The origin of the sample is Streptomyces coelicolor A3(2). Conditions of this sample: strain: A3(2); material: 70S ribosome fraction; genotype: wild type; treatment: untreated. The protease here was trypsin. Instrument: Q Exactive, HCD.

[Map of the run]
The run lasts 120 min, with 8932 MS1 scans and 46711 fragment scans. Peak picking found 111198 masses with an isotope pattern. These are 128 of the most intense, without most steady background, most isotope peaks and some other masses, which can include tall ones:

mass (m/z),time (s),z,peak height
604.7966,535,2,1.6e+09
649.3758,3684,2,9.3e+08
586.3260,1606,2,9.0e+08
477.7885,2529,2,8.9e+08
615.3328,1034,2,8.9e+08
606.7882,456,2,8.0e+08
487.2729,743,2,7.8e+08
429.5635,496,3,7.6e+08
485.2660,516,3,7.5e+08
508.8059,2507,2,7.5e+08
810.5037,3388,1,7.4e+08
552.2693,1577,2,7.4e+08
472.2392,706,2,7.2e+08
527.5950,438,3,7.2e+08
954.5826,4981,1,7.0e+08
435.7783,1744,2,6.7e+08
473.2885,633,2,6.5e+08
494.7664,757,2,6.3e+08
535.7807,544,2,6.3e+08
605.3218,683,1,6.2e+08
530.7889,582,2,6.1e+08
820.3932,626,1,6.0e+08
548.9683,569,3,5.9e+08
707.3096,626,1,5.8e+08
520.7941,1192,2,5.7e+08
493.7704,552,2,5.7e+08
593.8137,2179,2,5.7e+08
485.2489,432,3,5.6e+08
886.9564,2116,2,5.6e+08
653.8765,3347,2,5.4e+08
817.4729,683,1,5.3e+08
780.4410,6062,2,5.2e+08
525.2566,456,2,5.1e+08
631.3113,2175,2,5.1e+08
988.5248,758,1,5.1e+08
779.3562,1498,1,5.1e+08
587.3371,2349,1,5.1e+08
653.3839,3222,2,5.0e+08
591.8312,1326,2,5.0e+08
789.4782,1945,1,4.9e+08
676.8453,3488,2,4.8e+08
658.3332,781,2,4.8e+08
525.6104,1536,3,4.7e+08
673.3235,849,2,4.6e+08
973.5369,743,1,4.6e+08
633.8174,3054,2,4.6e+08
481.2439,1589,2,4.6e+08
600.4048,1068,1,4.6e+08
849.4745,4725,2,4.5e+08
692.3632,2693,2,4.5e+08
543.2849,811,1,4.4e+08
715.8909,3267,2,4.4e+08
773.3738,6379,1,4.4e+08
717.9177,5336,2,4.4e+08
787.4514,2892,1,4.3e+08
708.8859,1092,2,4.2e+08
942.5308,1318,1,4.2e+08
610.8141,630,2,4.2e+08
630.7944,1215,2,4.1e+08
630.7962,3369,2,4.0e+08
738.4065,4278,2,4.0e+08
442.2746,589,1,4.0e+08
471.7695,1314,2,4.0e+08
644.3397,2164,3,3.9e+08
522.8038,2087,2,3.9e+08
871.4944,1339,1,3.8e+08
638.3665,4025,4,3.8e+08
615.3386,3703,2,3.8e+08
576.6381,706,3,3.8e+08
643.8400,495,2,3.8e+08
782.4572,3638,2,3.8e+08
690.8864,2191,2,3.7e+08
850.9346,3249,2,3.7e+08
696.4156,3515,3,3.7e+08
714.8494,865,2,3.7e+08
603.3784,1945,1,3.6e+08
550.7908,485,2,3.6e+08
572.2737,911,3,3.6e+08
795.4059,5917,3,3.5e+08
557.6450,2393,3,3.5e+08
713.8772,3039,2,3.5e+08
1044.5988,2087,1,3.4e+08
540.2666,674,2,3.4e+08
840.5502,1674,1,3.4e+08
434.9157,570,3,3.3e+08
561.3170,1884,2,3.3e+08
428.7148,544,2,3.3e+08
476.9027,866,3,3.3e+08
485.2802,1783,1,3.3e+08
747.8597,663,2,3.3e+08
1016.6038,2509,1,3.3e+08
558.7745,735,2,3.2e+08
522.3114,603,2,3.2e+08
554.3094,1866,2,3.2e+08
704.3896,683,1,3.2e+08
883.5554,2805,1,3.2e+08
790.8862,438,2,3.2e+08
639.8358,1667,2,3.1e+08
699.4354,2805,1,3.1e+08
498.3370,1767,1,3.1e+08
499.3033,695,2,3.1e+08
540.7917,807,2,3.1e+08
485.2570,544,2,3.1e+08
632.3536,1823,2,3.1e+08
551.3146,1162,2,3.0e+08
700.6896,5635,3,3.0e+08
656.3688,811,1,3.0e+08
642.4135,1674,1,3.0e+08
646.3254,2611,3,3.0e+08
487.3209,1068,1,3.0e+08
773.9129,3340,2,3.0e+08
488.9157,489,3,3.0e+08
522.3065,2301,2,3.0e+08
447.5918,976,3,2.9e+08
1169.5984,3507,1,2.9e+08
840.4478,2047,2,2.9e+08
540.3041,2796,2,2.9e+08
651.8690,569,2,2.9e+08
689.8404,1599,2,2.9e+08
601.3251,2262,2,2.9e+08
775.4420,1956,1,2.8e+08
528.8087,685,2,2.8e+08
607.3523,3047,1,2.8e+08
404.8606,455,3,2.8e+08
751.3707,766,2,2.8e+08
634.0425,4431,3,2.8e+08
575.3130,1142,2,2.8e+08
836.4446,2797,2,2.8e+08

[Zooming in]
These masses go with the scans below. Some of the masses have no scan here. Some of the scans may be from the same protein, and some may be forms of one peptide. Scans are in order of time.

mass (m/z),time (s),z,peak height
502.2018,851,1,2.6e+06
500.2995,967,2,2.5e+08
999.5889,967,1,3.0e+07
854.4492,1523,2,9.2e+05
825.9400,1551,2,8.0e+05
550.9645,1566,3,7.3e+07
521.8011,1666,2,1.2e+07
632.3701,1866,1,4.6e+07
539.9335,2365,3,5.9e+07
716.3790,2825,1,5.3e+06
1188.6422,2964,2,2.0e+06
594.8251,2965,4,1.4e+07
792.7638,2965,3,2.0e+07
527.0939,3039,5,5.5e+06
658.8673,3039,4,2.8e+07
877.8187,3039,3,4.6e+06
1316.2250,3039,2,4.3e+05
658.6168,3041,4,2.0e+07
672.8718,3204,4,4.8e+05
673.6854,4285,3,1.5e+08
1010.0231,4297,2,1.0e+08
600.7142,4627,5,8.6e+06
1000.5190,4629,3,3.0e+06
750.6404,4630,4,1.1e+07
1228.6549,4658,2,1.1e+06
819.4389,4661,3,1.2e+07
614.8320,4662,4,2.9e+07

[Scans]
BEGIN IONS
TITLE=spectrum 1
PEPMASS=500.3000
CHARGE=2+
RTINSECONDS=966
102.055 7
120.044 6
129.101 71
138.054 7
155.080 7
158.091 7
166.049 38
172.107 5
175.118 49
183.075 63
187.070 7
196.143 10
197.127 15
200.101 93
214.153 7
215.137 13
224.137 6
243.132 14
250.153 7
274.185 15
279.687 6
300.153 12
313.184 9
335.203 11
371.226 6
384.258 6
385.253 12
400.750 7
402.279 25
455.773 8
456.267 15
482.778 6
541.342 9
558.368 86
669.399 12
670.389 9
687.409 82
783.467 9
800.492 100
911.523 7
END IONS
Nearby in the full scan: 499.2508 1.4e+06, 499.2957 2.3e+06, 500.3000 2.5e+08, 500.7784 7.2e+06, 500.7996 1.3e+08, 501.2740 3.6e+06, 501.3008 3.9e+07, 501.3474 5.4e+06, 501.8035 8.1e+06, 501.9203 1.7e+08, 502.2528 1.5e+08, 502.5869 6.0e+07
Annotation:
y1	175.12
y2	274.19
y3	402.28
y5	558.37
y5^2	279.69
y6	687.41
y7	800.49
y7^2	400.75
b2	200.10
b3	313.18
y1-17	158.09
y3-17	385.25
y5-17	541.34
y6-18	669.40
y6-17	670.39
y6-18^2	335.20
y7-17	783.47
y8-17	911.52
y8-18^2	455.77
y8-17^2	456.27
b2-17	183.08
a2	172.11
int. EG	187.07
int. LE-28	215.14
int. LE	243.13
int. LEG	300.15
int. GVKV	384.26
imm(E)	102.06
Proposed peptide: AQLEGVKVR
Conf.: firm, 99%
Protein: Large ribosomal subunit protein bL9 (rplI, Q9X8U5)

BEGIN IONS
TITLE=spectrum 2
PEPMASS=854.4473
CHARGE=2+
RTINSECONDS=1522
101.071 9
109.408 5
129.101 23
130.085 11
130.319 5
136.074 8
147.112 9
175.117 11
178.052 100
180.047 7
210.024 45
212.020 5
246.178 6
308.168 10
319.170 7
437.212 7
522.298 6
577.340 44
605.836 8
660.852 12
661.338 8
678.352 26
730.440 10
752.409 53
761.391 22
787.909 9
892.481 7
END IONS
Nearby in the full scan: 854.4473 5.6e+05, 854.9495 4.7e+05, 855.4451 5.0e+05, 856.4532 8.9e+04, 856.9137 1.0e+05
Annotation:
y1	147.11
y2	246.18
b2	308.17
b3	437.21
b5	678.35
b7	892.48
y1-18	129.10
y1-17	130.09
b6-18	761.39
imm(Q)	101.07
Proposed peptide: (cam)-IHEIQTIEQANQVK
Conf.: speculative, 25%
Next best: IH(cam)EIQTIEQANQVK (speculative, 10%)
Localization is not certain.
Protein: Large ribosomal subunit protein bL9 (rplI, Q9X8U5), if the peptide is right

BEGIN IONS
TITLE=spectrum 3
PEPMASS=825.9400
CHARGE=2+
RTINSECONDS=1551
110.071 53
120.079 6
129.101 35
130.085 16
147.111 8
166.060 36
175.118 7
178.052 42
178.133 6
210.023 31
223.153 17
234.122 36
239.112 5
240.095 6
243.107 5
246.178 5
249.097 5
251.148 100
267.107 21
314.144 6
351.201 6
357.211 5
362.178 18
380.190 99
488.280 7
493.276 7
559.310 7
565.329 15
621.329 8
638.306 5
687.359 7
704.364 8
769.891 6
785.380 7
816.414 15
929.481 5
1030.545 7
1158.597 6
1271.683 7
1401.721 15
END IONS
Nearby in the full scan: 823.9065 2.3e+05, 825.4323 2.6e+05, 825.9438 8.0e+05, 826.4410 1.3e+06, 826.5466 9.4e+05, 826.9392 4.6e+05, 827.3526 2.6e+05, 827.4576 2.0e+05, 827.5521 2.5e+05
Annotation:
y1	147.11
y2	246.18
y4	488.28
y5	559.31
y7	816.41
y9	1030.55
y10	1158.60
y11	1271.68
b2	251.15
b3	380.19
b4	493.28
b5	621.33
y1-18	129.10
y1-17	130.09
y3-17	357.21
b3-18	362.18
b6-18	704.36
a2	223.15
int. HE-28	239.11
int. NQ	243.11
int. HE-18	249.10
int. HE	267.11
int. QAN	314.14
imm(H)	110.07
Proposed peptide: IHEIQTIEQANQVK
Conf.: firm, 99%
Protein: Large ribosomal subunit protein bL9 (rplI, Q9X8U5)

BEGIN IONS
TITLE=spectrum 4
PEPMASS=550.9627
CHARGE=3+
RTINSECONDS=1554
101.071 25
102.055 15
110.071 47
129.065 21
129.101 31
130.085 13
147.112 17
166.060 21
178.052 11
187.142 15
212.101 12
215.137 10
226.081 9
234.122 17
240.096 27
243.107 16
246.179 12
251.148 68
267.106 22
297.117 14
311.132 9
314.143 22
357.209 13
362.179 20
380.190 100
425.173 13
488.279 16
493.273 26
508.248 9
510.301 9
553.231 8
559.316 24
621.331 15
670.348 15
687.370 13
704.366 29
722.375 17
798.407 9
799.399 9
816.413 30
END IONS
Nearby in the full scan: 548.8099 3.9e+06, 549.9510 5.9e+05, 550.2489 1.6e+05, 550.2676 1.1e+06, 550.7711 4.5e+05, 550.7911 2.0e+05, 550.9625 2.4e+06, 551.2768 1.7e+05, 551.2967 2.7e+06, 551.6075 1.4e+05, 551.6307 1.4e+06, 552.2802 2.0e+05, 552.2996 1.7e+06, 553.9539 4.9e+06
The same neutral mass as scan 3, at another charge and at about the same time. The peaks in common include scan 3's b3, b4, b5, y1, y2, y4, y5 and y7.
Annotation:
y1	147.11
y2	246.18
y4	488.28
y5	559.32
y6	687.37
y7	816.41
b2	251.15
b3	380.19
b4	493.27
b5	621.33
b6	722.38
y1-18	129.10
y1-17	130.09
y3-17	357.21
y6-17	670.35
y7-18	798.41
b3-18	362.18
b6-18	704.37
int. TI-28	187.14
int. TI	215.14
int. NQ	243.11
int. HE	267.11
int. QAN	314.14
int. HEIQ	508.25
imm(Q)	101.07
imm(E)	102.06
imm(H)	110.07
Proposed peptide: IHEIQTIEQANQVK
Conf.: firm, 99%
Protein: Large ribosomal subunit protein bL9 (rplI, Q9X8U5)

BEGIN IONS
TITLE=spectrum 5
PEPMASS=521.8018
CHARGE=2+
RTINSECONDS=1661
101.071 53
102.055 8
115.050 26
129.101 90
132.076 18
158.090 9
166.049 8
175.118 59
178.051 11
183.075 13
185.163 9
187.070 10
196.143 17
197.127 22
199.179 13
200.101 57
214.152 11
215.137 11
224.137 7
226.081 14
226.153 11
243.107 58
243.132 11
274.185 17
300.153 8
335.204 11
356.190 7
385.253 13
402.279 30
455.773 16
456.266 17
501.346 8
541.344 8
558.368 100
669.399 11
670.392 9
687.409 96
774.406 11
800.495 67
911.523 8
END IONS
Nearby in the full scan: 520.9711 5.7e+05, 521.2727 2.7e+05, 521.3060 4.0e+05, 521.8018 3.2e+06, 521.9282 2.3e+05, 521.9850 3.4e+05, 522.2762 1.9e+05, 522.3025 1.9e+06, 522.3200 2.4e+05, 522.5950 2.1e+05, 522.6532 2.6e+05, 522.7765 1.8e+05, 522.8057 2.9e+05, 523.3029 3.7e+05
Relative to scan 1, the neutral mass is about 43.00 Da heavier. Recurring here: that scan's y1, y2, y3, y5, y6 and y7. Moved by the same mass: scan 1's b2 to 243.11, b3 to 356.19.
Annotation:
y1	175.12
y2	274.19
y3	402.28
y4	501.35
y5	558.37
y6	687.41
y7	800.50
b1	115.05
b2	243.11
b3	356.19
y1-17	158.09
y3-17	385.25
y5-17	541.34
y6-18	669.40
y6-18^2	335.20
y8-17	911.52
y8-18^2	455.77
y8-17^2	456.27
b2-17	226.08
int. EG	187.07
int. LE-28	215.14
int. LE	243.13
int. LEG	300.15
imm(Q)	101.07
imm(E)	102.06
Proposed peptide: (carb)-AQLEGVKVR
Conf.: good, 90%
Protein: Large ribosomal subunit protein bL9 (rplI, Q9X8U5)

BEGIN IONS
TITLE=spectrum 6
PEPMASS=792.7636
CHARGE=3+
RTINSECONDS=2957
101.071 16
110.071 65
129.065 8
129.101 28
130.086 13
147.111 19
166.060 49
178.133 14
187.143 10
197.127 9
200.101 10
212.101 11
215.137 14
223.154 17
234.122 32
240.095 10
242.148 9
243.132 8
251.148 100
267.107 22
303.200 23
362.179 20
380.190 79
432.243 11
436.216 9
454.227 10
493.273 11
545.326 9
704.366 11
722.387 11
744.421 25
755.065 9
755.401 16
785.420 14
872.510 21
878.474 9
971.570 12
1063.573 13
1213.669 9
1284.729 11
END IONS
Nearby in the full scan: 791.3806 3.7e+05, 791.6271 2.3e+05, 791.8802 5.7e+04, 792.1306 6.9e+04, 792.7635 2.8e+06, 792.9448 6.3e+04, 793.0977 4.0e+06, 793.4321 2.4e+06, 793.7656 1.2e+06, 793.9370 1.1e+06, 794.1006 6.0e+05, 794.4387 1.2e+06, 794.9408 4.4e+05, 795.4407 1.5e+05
Compared with scan 4, this peptide measures about 725.40 Da heavier. The peaks in common include that scan's b2, b3, b4, b6 and y1. Moved by the same mass: scan 4's y2 to 971.57 (y9 here), y4 to 1213.67 (y11 here), y5 to 1284.73 (y12 here).
Annotation:
y1	147.11
y3	303.20
y4	432.24
y5	545.33
y7	744.42
y8	872.51
y9	971.57
y11	1213.67
y12	1284.73
y16^2	878.47
y19^2	1063.57
y20^3	755.07
b2	251.15
b3	380.19
b4	493.27
b6	722.39
y1-18	129.10
y1-17	130.09
b3-18	362.18
b6-18	704.37
a2	223.15
int. TI-28	187.14
int. TI-18	197.13
int. QA	200.10
int. TI	215.14
int. IQ	242.15
int. EI	243.13
int. HE	267.11
imm(Q)	101.07
imm(H)	110.07
y20^3 isotope	755.40
Proposed peptide: IHEIQTIEQANQVKAQLEGVK
Conf.: firm, 99%
Protein: Large ribosomal subunit protein bL9 (rplI, Q9X8U5)

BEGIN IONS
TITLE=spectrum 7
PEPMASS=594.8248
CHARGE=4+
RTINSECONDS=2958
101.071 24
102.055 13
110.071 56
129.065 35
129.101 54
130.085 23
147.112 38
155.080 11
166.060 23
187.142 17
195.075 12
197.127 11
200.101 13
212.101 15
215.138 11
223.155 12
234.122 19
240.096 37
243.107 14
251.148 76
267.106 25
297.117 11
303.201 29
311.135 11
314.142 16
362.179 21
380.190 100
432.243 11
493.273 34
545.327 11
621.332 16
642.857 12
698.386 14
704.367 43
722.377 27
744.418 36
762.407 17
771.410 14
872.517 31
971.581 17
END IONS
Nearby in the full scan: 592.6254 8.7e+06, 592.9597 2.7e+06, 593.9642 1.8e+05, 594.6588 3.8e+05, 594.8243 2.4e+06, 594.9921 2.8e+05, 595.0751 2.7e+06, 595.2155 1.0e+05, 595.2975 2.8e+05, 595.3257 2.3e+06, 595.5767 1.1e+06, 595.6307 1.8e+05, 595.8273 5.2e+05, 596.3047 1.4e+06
Same neutral mass as scan 6, at another charge and at about the same time. Recurring here: scan 6's b6, y1, y3, y4, y5, y7, y8 and y9.
Annotation:
y1	147.11
y3	303.20
y4	432.24
y5	545.33
y7	744.42
y8	872.52
y9	971.58
y12^2	642.86
y14^2	771.41
b2	251.15
b3	380.19
b4	493.27
b5	621.33
b6	722.38
y1-18	129.10
y1-17	130.09
y14-18^2	762.41
b3-18	362.18
b6-18	704.37
a2	223.16
int. TI-28	187.14
int. TI-18	197.13
int. QA	200.10
int. TI	215.14
int. NQ	243.11
int. HE	267.11
int. QAN	314.14
imm(Q)	101.07
imm(E)	102.06
imm(H)	110.07
Proposed peptide: IHEIQTIEQANQVKAQLEGVK
Conf.: firm, 99%
Protein: Large ribosomal subunit protein bL9 (rplI, Q9X8U5)

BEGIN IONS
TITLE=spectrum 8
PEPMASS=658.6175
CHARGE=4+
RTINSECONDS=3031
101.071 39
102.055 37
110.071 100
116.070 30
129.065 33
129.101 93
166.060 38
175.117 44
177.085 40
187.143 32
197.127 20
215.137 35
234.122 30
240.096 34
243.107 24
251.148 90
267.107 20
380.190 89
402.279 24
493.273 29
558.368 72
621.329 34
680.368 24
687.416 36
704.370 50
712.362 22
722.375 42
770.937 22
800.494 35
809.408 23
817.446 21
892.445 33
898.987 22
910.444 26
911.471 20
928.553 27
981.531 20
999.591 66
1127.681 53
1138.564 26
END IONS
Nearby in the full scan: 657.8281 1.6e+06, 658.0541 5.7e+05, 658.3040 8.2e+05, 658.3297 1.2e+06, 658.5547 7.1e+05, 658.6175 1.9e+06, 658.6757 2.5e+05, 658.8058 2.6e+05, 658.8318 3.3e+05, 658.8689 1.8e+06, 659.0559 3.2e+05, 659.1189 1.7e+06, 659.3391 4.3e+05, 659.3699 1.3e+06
Against scan 7, this peptide measures about 255.17 Da heavier. Recurring here: that scan's b2, b3, b4, b5 and b6. Shifted by that mass: that scan's y1 to 402.28 (y3 here), y3 to 558.37 (y5 here), y4 to 687.42 (y6 here), y5 to 800.49 (y7 here), y7 to 999.59 (y9 here).
Annotation:
y1	175.12
y3	402.28
y5	558.37
y6	687.42
y7	800.49
y8	928.55
y9	999.59
y10	1127.68
y16^2	898.99
b2	251.15
b3	380.19
b4	493.27
b5	621.33
b6	722.38
b6-18	704.37
b7-18	817.45
int. TI-28	187.14
int. TI-18	197.13
int. TI	215.14
int. NQ	243.11
int. HE	267.11
imm(Q)	101.07
imm(E)	102.06
imm(H)	110.07
Proposed peptide: IHEIQTIEQANQVKAQLEGVKVR
Conf.: firm, 99%
Protein: Large ribosomal subunit protein bL9 (rplI, Q9X8U5)

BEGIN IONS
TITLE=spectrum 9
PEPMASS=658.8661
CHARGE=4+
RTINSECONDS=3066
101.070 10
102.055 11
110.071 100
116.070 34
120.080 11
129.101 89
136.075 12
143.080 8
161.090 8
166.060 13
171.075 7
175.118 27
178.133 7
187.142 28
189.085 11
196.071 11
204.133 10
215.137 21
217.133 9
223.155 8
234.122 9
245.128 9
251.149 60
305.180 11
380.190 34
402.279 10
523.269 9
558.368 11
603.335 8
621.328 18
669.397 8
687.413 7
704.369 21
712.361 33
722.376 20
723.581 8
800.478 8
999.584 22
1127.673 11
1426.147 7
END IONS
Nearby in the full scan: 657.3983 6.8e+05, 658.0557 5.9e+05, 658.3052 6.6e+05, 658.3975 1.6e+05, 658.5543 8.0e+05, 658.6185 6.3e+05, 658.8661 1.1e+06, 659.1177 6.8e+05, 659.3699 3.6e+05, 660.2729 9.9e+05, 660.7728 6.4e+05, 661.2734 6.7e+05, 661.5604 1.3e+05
Annotation:
y1	175.12
y3	402.28
y5	558.37
y6	687.41
y9	999.58
y10	1127.67
b2	251.15
b3	380.19
b5	621.33
b6	722.38
y6-18	669.40
b6-18	704.37
a2	223.16
int. TI-28	187.14
int. TI	215.14
imm(Q)	101.07
imm(E)	102.06
imm(H)	110.07
Proposed peptide: IHEIQTIEQANQVKAQLEGVKVR as its M+1 isotope
Conf.: good, 85%
Protein: Large ribosomal subunit protein bL9 (rplI, Q9X8U5)

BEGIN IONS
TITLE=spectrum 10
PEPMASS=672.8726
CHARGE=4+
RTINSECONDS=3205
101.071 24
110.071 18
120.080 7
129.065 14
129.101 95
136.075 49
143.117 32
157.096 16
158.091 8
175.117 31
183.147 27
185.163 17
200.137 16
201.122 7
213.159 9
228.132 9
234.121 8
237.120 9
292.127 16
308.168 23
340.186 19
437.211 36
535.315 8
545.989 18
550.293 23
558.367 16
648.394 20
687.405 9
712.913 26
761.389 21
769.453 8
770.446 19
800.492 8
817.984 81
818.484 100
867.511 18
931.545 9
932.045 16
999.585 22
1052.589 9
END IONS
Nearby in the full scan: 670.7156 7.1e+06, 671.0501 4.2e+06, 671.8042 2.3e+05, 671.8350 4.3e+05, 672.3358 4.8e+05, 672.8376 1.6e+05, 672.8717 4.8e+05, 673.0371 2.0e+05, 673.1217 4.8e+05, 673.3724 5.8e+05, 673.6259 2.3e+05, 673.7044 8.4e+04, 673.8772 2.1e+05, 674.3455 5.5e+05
Annotation:
y1	175.12
y5	558.37
y6	687.41
y7	800.49
y9	999.59
y14^2	770.45
b2	308.17
b3	437.21
b4	550.29
y1-17	158.09
b6-18	761.39
a1	143.12
imm(Q)	101.07
imm(H)	110.07
Proposed peptide: (cam)-IHEIQTIEQANQVKAQLEGVKVR
Conf.: speculative, 30%
Next best: IH(cam)EIQTIEQANQVKAQLEGVKVR (speculative, 10%)
Localization is not certain.
Protein: Large ribosomal subunit protein bL9 (rplI, Q9X8U5), if the peptide is right

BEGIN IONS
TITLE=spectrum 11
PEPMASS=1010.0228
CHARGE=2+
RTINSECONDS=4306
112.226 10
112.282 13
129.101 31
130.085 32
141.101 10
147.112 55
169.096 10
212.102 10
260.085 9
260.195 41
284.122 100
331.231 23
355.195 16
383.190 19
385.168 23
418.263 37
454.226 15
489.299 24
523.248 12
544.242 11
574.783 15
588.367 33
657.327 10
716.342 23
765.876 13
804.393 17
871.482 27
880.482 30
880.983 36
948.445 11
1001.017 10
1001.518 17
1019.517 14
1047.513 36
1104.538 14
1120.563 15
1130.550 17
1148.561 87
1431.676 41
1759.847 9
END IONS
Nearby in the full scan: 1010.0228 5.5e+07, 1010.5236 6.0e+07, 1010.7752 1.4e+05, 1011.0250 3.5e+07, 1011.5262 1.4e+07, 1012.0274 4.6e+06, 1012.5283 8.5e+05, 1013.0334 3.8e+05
Annotation:
y1	147.11
y2	260.20
y3	331.23
y4	418.26
y5	489.30
y6	588.37
y9	871.48
y18^2	880.48
b3	260.09
b6	544.24
b7	657.33
b8	804.39
b10	948.45
b11	1047.51
b12	1148.56
b12^2	574.78
b15	1431.68
b15^2	716.34
b16^2	765.88
b19	1759.85
y1-18	129.10
y1-17	130.09
b12-18	1130.55
a11	1019.52
a12	1120.56
parent-18^2	1001.02
int. PA-28	141.10
int. PA	169.10
int. PAD	284.12
int. PADV	383.19
int. TPAD	385.17
int. PADVA	454.23
y18^2 isotope	880.98
parent-18^2 isotope	1001.52
Proposed peptide: SGDAGRLFGSVTPADVASAIK
Conf.: firm, 99%
Protein: Large ribosomal subunit protein bL9 (rplI, Q9X8U5)

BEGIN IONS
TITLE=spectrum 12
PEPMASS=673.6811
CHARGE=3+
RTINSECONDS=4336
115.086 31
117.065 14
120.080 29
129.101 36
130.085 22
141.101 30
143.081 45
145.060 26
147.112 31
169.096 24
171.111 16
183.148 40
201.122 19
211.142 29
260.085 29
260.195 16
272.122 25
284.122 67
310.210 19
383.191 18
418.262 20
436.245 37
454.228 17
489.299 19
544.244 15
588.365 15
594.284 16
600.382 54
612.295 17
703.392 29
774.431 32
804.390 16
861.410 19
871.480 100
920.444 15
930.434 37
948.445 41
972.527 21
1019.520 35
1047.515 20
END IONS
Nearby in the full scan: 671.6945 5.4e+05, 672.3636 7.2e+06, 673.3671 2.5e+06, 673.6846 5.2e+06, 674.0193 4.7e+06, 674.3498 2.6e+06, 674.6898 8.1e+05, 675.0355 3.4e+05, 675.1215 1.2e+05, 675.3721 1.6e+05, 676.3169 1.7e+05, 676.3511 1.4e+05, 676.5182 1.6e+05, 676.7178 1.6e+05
Same neutral mass as scan 11, at another charge and at about the same time. Recurring here: scan 11's b10, b11, y1, y2, y4, y5, y6 and y9.
Annotation:
y1	147.11
y2	260.20
y4	418.26
y5	489.30
y6	588.37
y7	703.39
y8	774.43
y9	871.48
y9^2	436.25
y10	972.53
b2	145.06
b3	260.09
b6	544.24
b8	804.39
b9	861.41
b10	948.45
b11	1047.52
y1-18	129.10
y1-17	130.09
y4-17^2	201.12
b10-18	930.43
a2	117.07
a10	920.44
a11	1019.52
int. PA-28	141.10
int. PA	169.10
int. VA	171.11
int. PAD	284.12
int. PADV	383.19
int. PADVA	454.23
imm(F)	120.08
Proposed peptide: SGDAGRLFGSVTPADVASAIK
Conf.: good, 90%
Protein: Large ribosomal subunit protein bL9 (rplI, Q9X8U5)

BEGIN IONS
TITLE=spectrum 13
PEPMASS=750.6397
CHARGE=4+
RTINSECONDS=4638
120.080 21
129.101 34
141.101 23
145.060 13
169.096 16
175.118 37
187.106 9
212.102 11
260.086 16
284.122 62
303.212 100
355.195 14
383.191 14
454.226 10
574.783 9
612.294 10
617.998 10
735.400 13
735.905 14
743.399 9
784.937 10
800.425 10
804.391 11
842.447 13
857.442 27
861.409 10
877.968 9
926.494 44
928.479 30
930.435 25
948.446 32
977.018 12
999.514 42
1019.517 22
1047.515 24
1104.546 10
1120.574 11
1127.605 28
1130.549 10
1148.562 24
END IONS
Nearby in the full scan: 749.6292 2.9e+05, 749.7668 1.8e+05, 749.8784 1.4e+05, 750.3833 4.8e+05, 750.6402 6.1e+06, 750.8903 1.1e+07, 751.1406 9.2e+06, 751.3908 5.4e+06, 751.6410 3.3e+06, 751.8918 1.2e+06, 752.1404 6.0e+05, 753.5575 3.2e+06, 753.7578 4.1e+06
Relative to scan 11, the neutral mass is about 980.50 Da heavier. Shared peaks include scan 11's b3, b8, b10, b11, b12 and b12^2. Shifted by that mass: scan 11's y1 to 1127.61 (y11 here).
Annotation:
y1	175.12
y2	303.21
y6	743.40
y7	800.43
y8	857.44
y9	928.48
y10	999.51
y11	1127.61
y15^2	735.40
y16^2	784.94
y17^2	842.45
y18^2	877.97
y19^2	926.49
y19^3	618.00
y20^2	977.02
b2	145.06
b3	260.09
b8	804.39
b9	861.41
b10	948.45
b11	1047.52
b12	1148.56
b12^2	574.78
b10-18	930.44
b12-18	1130.55
a11	1019.52
a12	1120.57
int. PA-28	141.10
int. PA	169.10
int. SV	187.11
int. GGP	212.10
int. PAD	284.12
int. PADV	383.19
int. PADVA	454.23
imm(F)	120.08
y15^2 isotope	735.91
Proposed peptide: SGDAGRLFGSVTPADVASAIKAAGGPEVDKR
Conf.: firm, 99%
Protein: Large ribosomal subunit protein bL9 (rplI, Q9X8U5)

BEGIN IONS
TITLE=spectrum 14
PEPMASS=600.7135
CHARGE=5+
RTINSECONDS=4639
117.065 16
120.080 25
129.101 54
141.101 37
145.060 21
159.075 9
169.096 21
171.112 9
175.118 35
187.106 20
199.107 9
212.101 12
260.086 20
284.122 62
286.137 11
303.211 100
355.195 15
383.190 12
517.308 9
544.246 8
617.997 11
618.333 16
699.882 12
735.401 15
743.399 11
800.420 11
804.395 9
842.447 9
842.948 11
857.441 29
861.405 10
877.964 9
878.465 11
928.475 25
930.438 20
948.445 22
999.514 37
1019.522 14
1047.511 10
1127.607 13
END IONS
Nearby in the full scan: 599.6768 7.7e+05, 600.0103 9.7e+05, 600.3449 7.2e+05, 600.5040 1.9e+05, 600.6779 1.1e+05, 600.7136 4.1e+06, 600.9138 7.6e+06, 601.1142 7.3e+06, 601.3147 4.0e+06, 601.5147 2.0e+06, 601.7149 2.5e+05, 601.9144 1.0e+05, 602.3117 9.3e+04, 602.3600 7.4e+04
Same neutral mass as scan 13, in a different charge state and at about the same time. Recurring here: scan 13's y8, y9, y10, y11, y15^2, y17^2, y18^2 and y19^3.
Annotation:
y1	175.12
y2	303.21
y4	517.31
y6	743.40
y7	800.42
y8	857.44
y9	928.48
y10	999.51
y11	1127.61
y14^2	699.88
y15^2	735.40
y17^2	842.45
y18^2	877.96
y19^3	618.00
b2	145.06
b3	260.09
b6	544.25
b8	804.40
b10	948.45
b11	1047.51
b10-18	930.44
a2	117.07
a11	1019.52
int. PA-28	141.10
int. AS	159.08
int. PA	169.10
int. VA	171.11
int. SV	187.11
int. TP	199.11
int. GGP	212.10
int. PAD	284.12
int. ADV	286.14
int. PADV	383.19
imm(F)	120.08
y19^3 isotope	618.33
y17^2 isotope	842.95
y18^2 isotope	878.47
Proposed peptide: SGDAGRLFGSVTPADVASAIKAAGGPEVDKR
Conf.: firm, 99%
Protein: Large ribosomal subunit protein bL9 (rplI, Q9X8U5)

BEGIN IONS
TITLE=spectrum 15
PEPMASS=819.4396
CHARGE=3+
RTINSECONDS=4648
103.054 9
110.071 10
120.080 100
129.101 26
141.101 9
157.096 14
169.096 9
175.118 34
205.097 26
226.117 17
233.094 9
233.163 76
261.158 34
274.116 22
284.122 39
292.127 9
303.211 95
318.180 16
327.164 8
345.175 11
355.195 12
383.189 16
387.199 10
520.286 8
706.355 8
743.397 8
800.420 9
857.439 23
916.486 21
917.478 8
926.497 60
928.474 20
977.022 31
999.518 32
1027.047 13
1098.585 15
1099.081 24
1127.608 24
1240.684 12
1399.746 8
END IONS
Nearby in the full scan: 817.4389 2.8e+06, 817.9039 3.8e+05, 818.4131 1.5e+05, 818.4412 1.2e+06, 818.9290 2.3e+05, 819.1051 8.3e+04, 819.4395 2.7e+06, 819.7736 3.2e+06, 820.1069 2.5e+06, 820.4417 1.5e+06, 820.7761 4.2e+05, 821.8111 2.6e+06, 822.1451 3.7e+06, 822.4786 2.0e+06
Relative to scan 13, this peptide measures about 543.23 Da lighter. Shared peaks include that scan's y6, y7, y8, y9, y10, y11, y19^2 and y20^2. Shifted by that mass: that scan's b8 to 261.16 (b2 here), b9 to 318.18 (b3 here).
Annotation:
y1	175.12
y2	303.21
y6	743.40
y7	800.42
y8	857.44
y9	928.47
y10	999.52
y11	1127.61
y12	1240.68
y19^2	926.50
y20^2	977.02
y23^2	1098.59
b2	261.16
b3	318.18
y19-18^2	917.48
b4-18	387.20
a2	233.16
int. PA-28	141.10
int. PA	169.10
int. FG	205.10
int. FGS-18	274.12
int. PAD	284.12
int. FGS	292.13
int. GSVT	345.18
int. PADV	383.19
imm(F)	120.08
y23^2 isotope	1099.08
Proposed peptide: LFGSVTPADVASAIKAAGGPEVDKR
Conf.: firm, 99%
Protein: Large ribosomal subunit protein bL9 (rplI, Q9X8U5)

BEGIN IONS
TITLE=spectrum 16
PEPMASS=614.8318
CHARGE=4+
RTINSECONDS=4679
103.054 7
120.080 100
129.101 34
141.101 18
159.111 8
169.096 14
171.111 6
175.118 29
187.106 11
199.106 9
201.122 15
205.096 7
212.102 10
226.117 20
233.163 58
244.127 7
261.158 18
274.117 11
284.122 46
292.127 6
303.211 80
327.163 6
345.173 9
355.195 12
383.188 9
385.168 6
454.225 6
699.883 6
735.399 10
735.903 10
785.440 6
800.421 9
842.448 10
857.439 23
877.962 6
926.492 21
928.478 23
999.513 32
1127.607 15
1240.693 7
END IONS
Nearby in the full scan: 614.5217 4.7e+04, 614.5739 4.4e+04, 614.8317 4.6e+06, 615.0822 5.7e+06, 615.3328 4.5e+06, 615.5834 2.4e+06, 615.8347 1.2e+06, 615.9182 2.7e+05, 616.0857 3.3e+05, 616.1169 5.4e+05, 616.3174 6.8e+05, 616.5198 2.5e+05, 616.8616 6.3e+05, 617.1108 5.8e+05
The same neutral mass as scan 15, at another charge. Shared peaks include scan 15's y2, y7, y8, y9, y10, y11, y12 and y19^2.
Annotation:
y1	175.12
y2	303.21
y7	800.42
y8	857.44
y9	928.48
y10	999.51
y11	1127.61
y12	1240.69
y14^2	699.88
y15^2	735.40
y17^2	842.45
y18^2	877.96
y19^2	926.49
b2	261.16
a2	233.16
int. PA-28	141.10
int. SV-28	159.11
int. PA	169.10
int. VA	171.11
int. SV	187.11
int. TP	199.11
int. VT	201.12
int. FG	205.10
int. GGP	212.10
int. DK	244.13
int. FGS-18	274.12
int. PAD	284.12
int. FGS	292.13
int. GSVT	345.17
int. PADV	383.19
int. TPAD	385.17
int. PADVA	454.23
imm(F)	120.08
y15^2 isotope	735.90
Proposed peptide: LFGSVTPADVASAIKAAGGPEVDKR
Conf.: firm, 99%
Protein: Large ribosomal subunit protein bL9 (rplI, Q9X8U5)

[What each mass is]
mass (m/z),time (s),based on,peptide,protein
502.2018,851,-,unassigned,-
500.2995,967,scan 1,AQLEGVKVR,rplI
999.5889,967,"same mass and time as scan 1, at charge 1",AQLEGVKVR,rplI
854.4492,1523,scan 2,(cam)-IHEIQTIEQANQVK (only a guess),"rplI, if the peptide is right"
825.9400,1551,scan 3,IHEIQTIEQANQVK,rplI
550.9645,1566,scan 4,IHEIQTIEQANQVK,rplI
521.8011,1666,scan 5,(carb)-AQLEGVKVR,rplI
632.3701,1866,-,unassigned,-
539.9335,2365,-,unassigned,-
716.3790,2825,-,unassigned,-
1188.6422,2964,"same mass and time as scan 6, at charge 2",IHEIQTIEQANQVKAQLEGVK,rplI
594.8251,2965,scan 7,IHEIQTIEQANQVKAQLEGVK,rplI
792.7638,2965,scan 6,IHEIQTIEQANQVKAQLEGVK,rplI
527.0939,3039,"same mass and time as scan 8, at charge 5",IHEIQTIEQANQVKAQLEGVKVR,rplI
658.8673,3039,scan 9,IHEIQTIEQANQVKAQLEGVKVR as its M+1 isotope,rplI
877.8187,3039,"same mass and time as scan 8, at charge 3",IHEIQTIEQANQVKAQLEGVKVR,rplI
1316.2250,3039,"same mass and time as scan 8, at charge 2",IHEIQTIEQANQVKAQLEGVKVR,rplI
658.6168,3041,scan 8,IHEIQTIEQANQVKAQLEGVKVR,rplI
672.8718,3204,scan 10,(cam)-IHEIQTIEQANQVKAQLEGVKVR (only a guess),"rplI, if the peptide is right"
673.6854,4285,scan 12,SGDAGRLFGSVTPADVASAIK,rplI
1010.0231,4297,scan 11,SGDAGRLFGSVTPADVASAIK,rplI
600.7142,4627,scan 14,SGDAGRLFGSVTPADVASAIKAAGGPEVDKR,rplI
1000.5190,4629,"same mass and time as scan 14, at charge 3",SGDAGRLFGSVTPADVASAIKAAGGPEVDKR,rplI
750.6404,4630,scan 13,SGDAGRLFGSVTPADVASAIKAAGGPEVDKR,rplI
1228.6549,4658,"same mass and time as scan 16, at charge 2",LFGSVTPADVASAIKAAGGPEVDKR,rplI
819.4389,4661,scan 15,LFGSVTPADVASAIKAAGGPEVDKR,rplI
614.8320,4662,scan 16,LFGSVTPADVASAIKAAGGPEVDKR,rplI

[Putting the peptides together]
- Scans 1, 3, 4, 5, 6, 7, 8, 9, 11, 12, 13, 14, 15 and 16: 7 peptides of Large ribosomal subunit protein bL9 (rplI, Q9X8U5). These scans cover residues 56-78 and 83-113 of its 148 residues. Scans 2 and 10 may belong here too.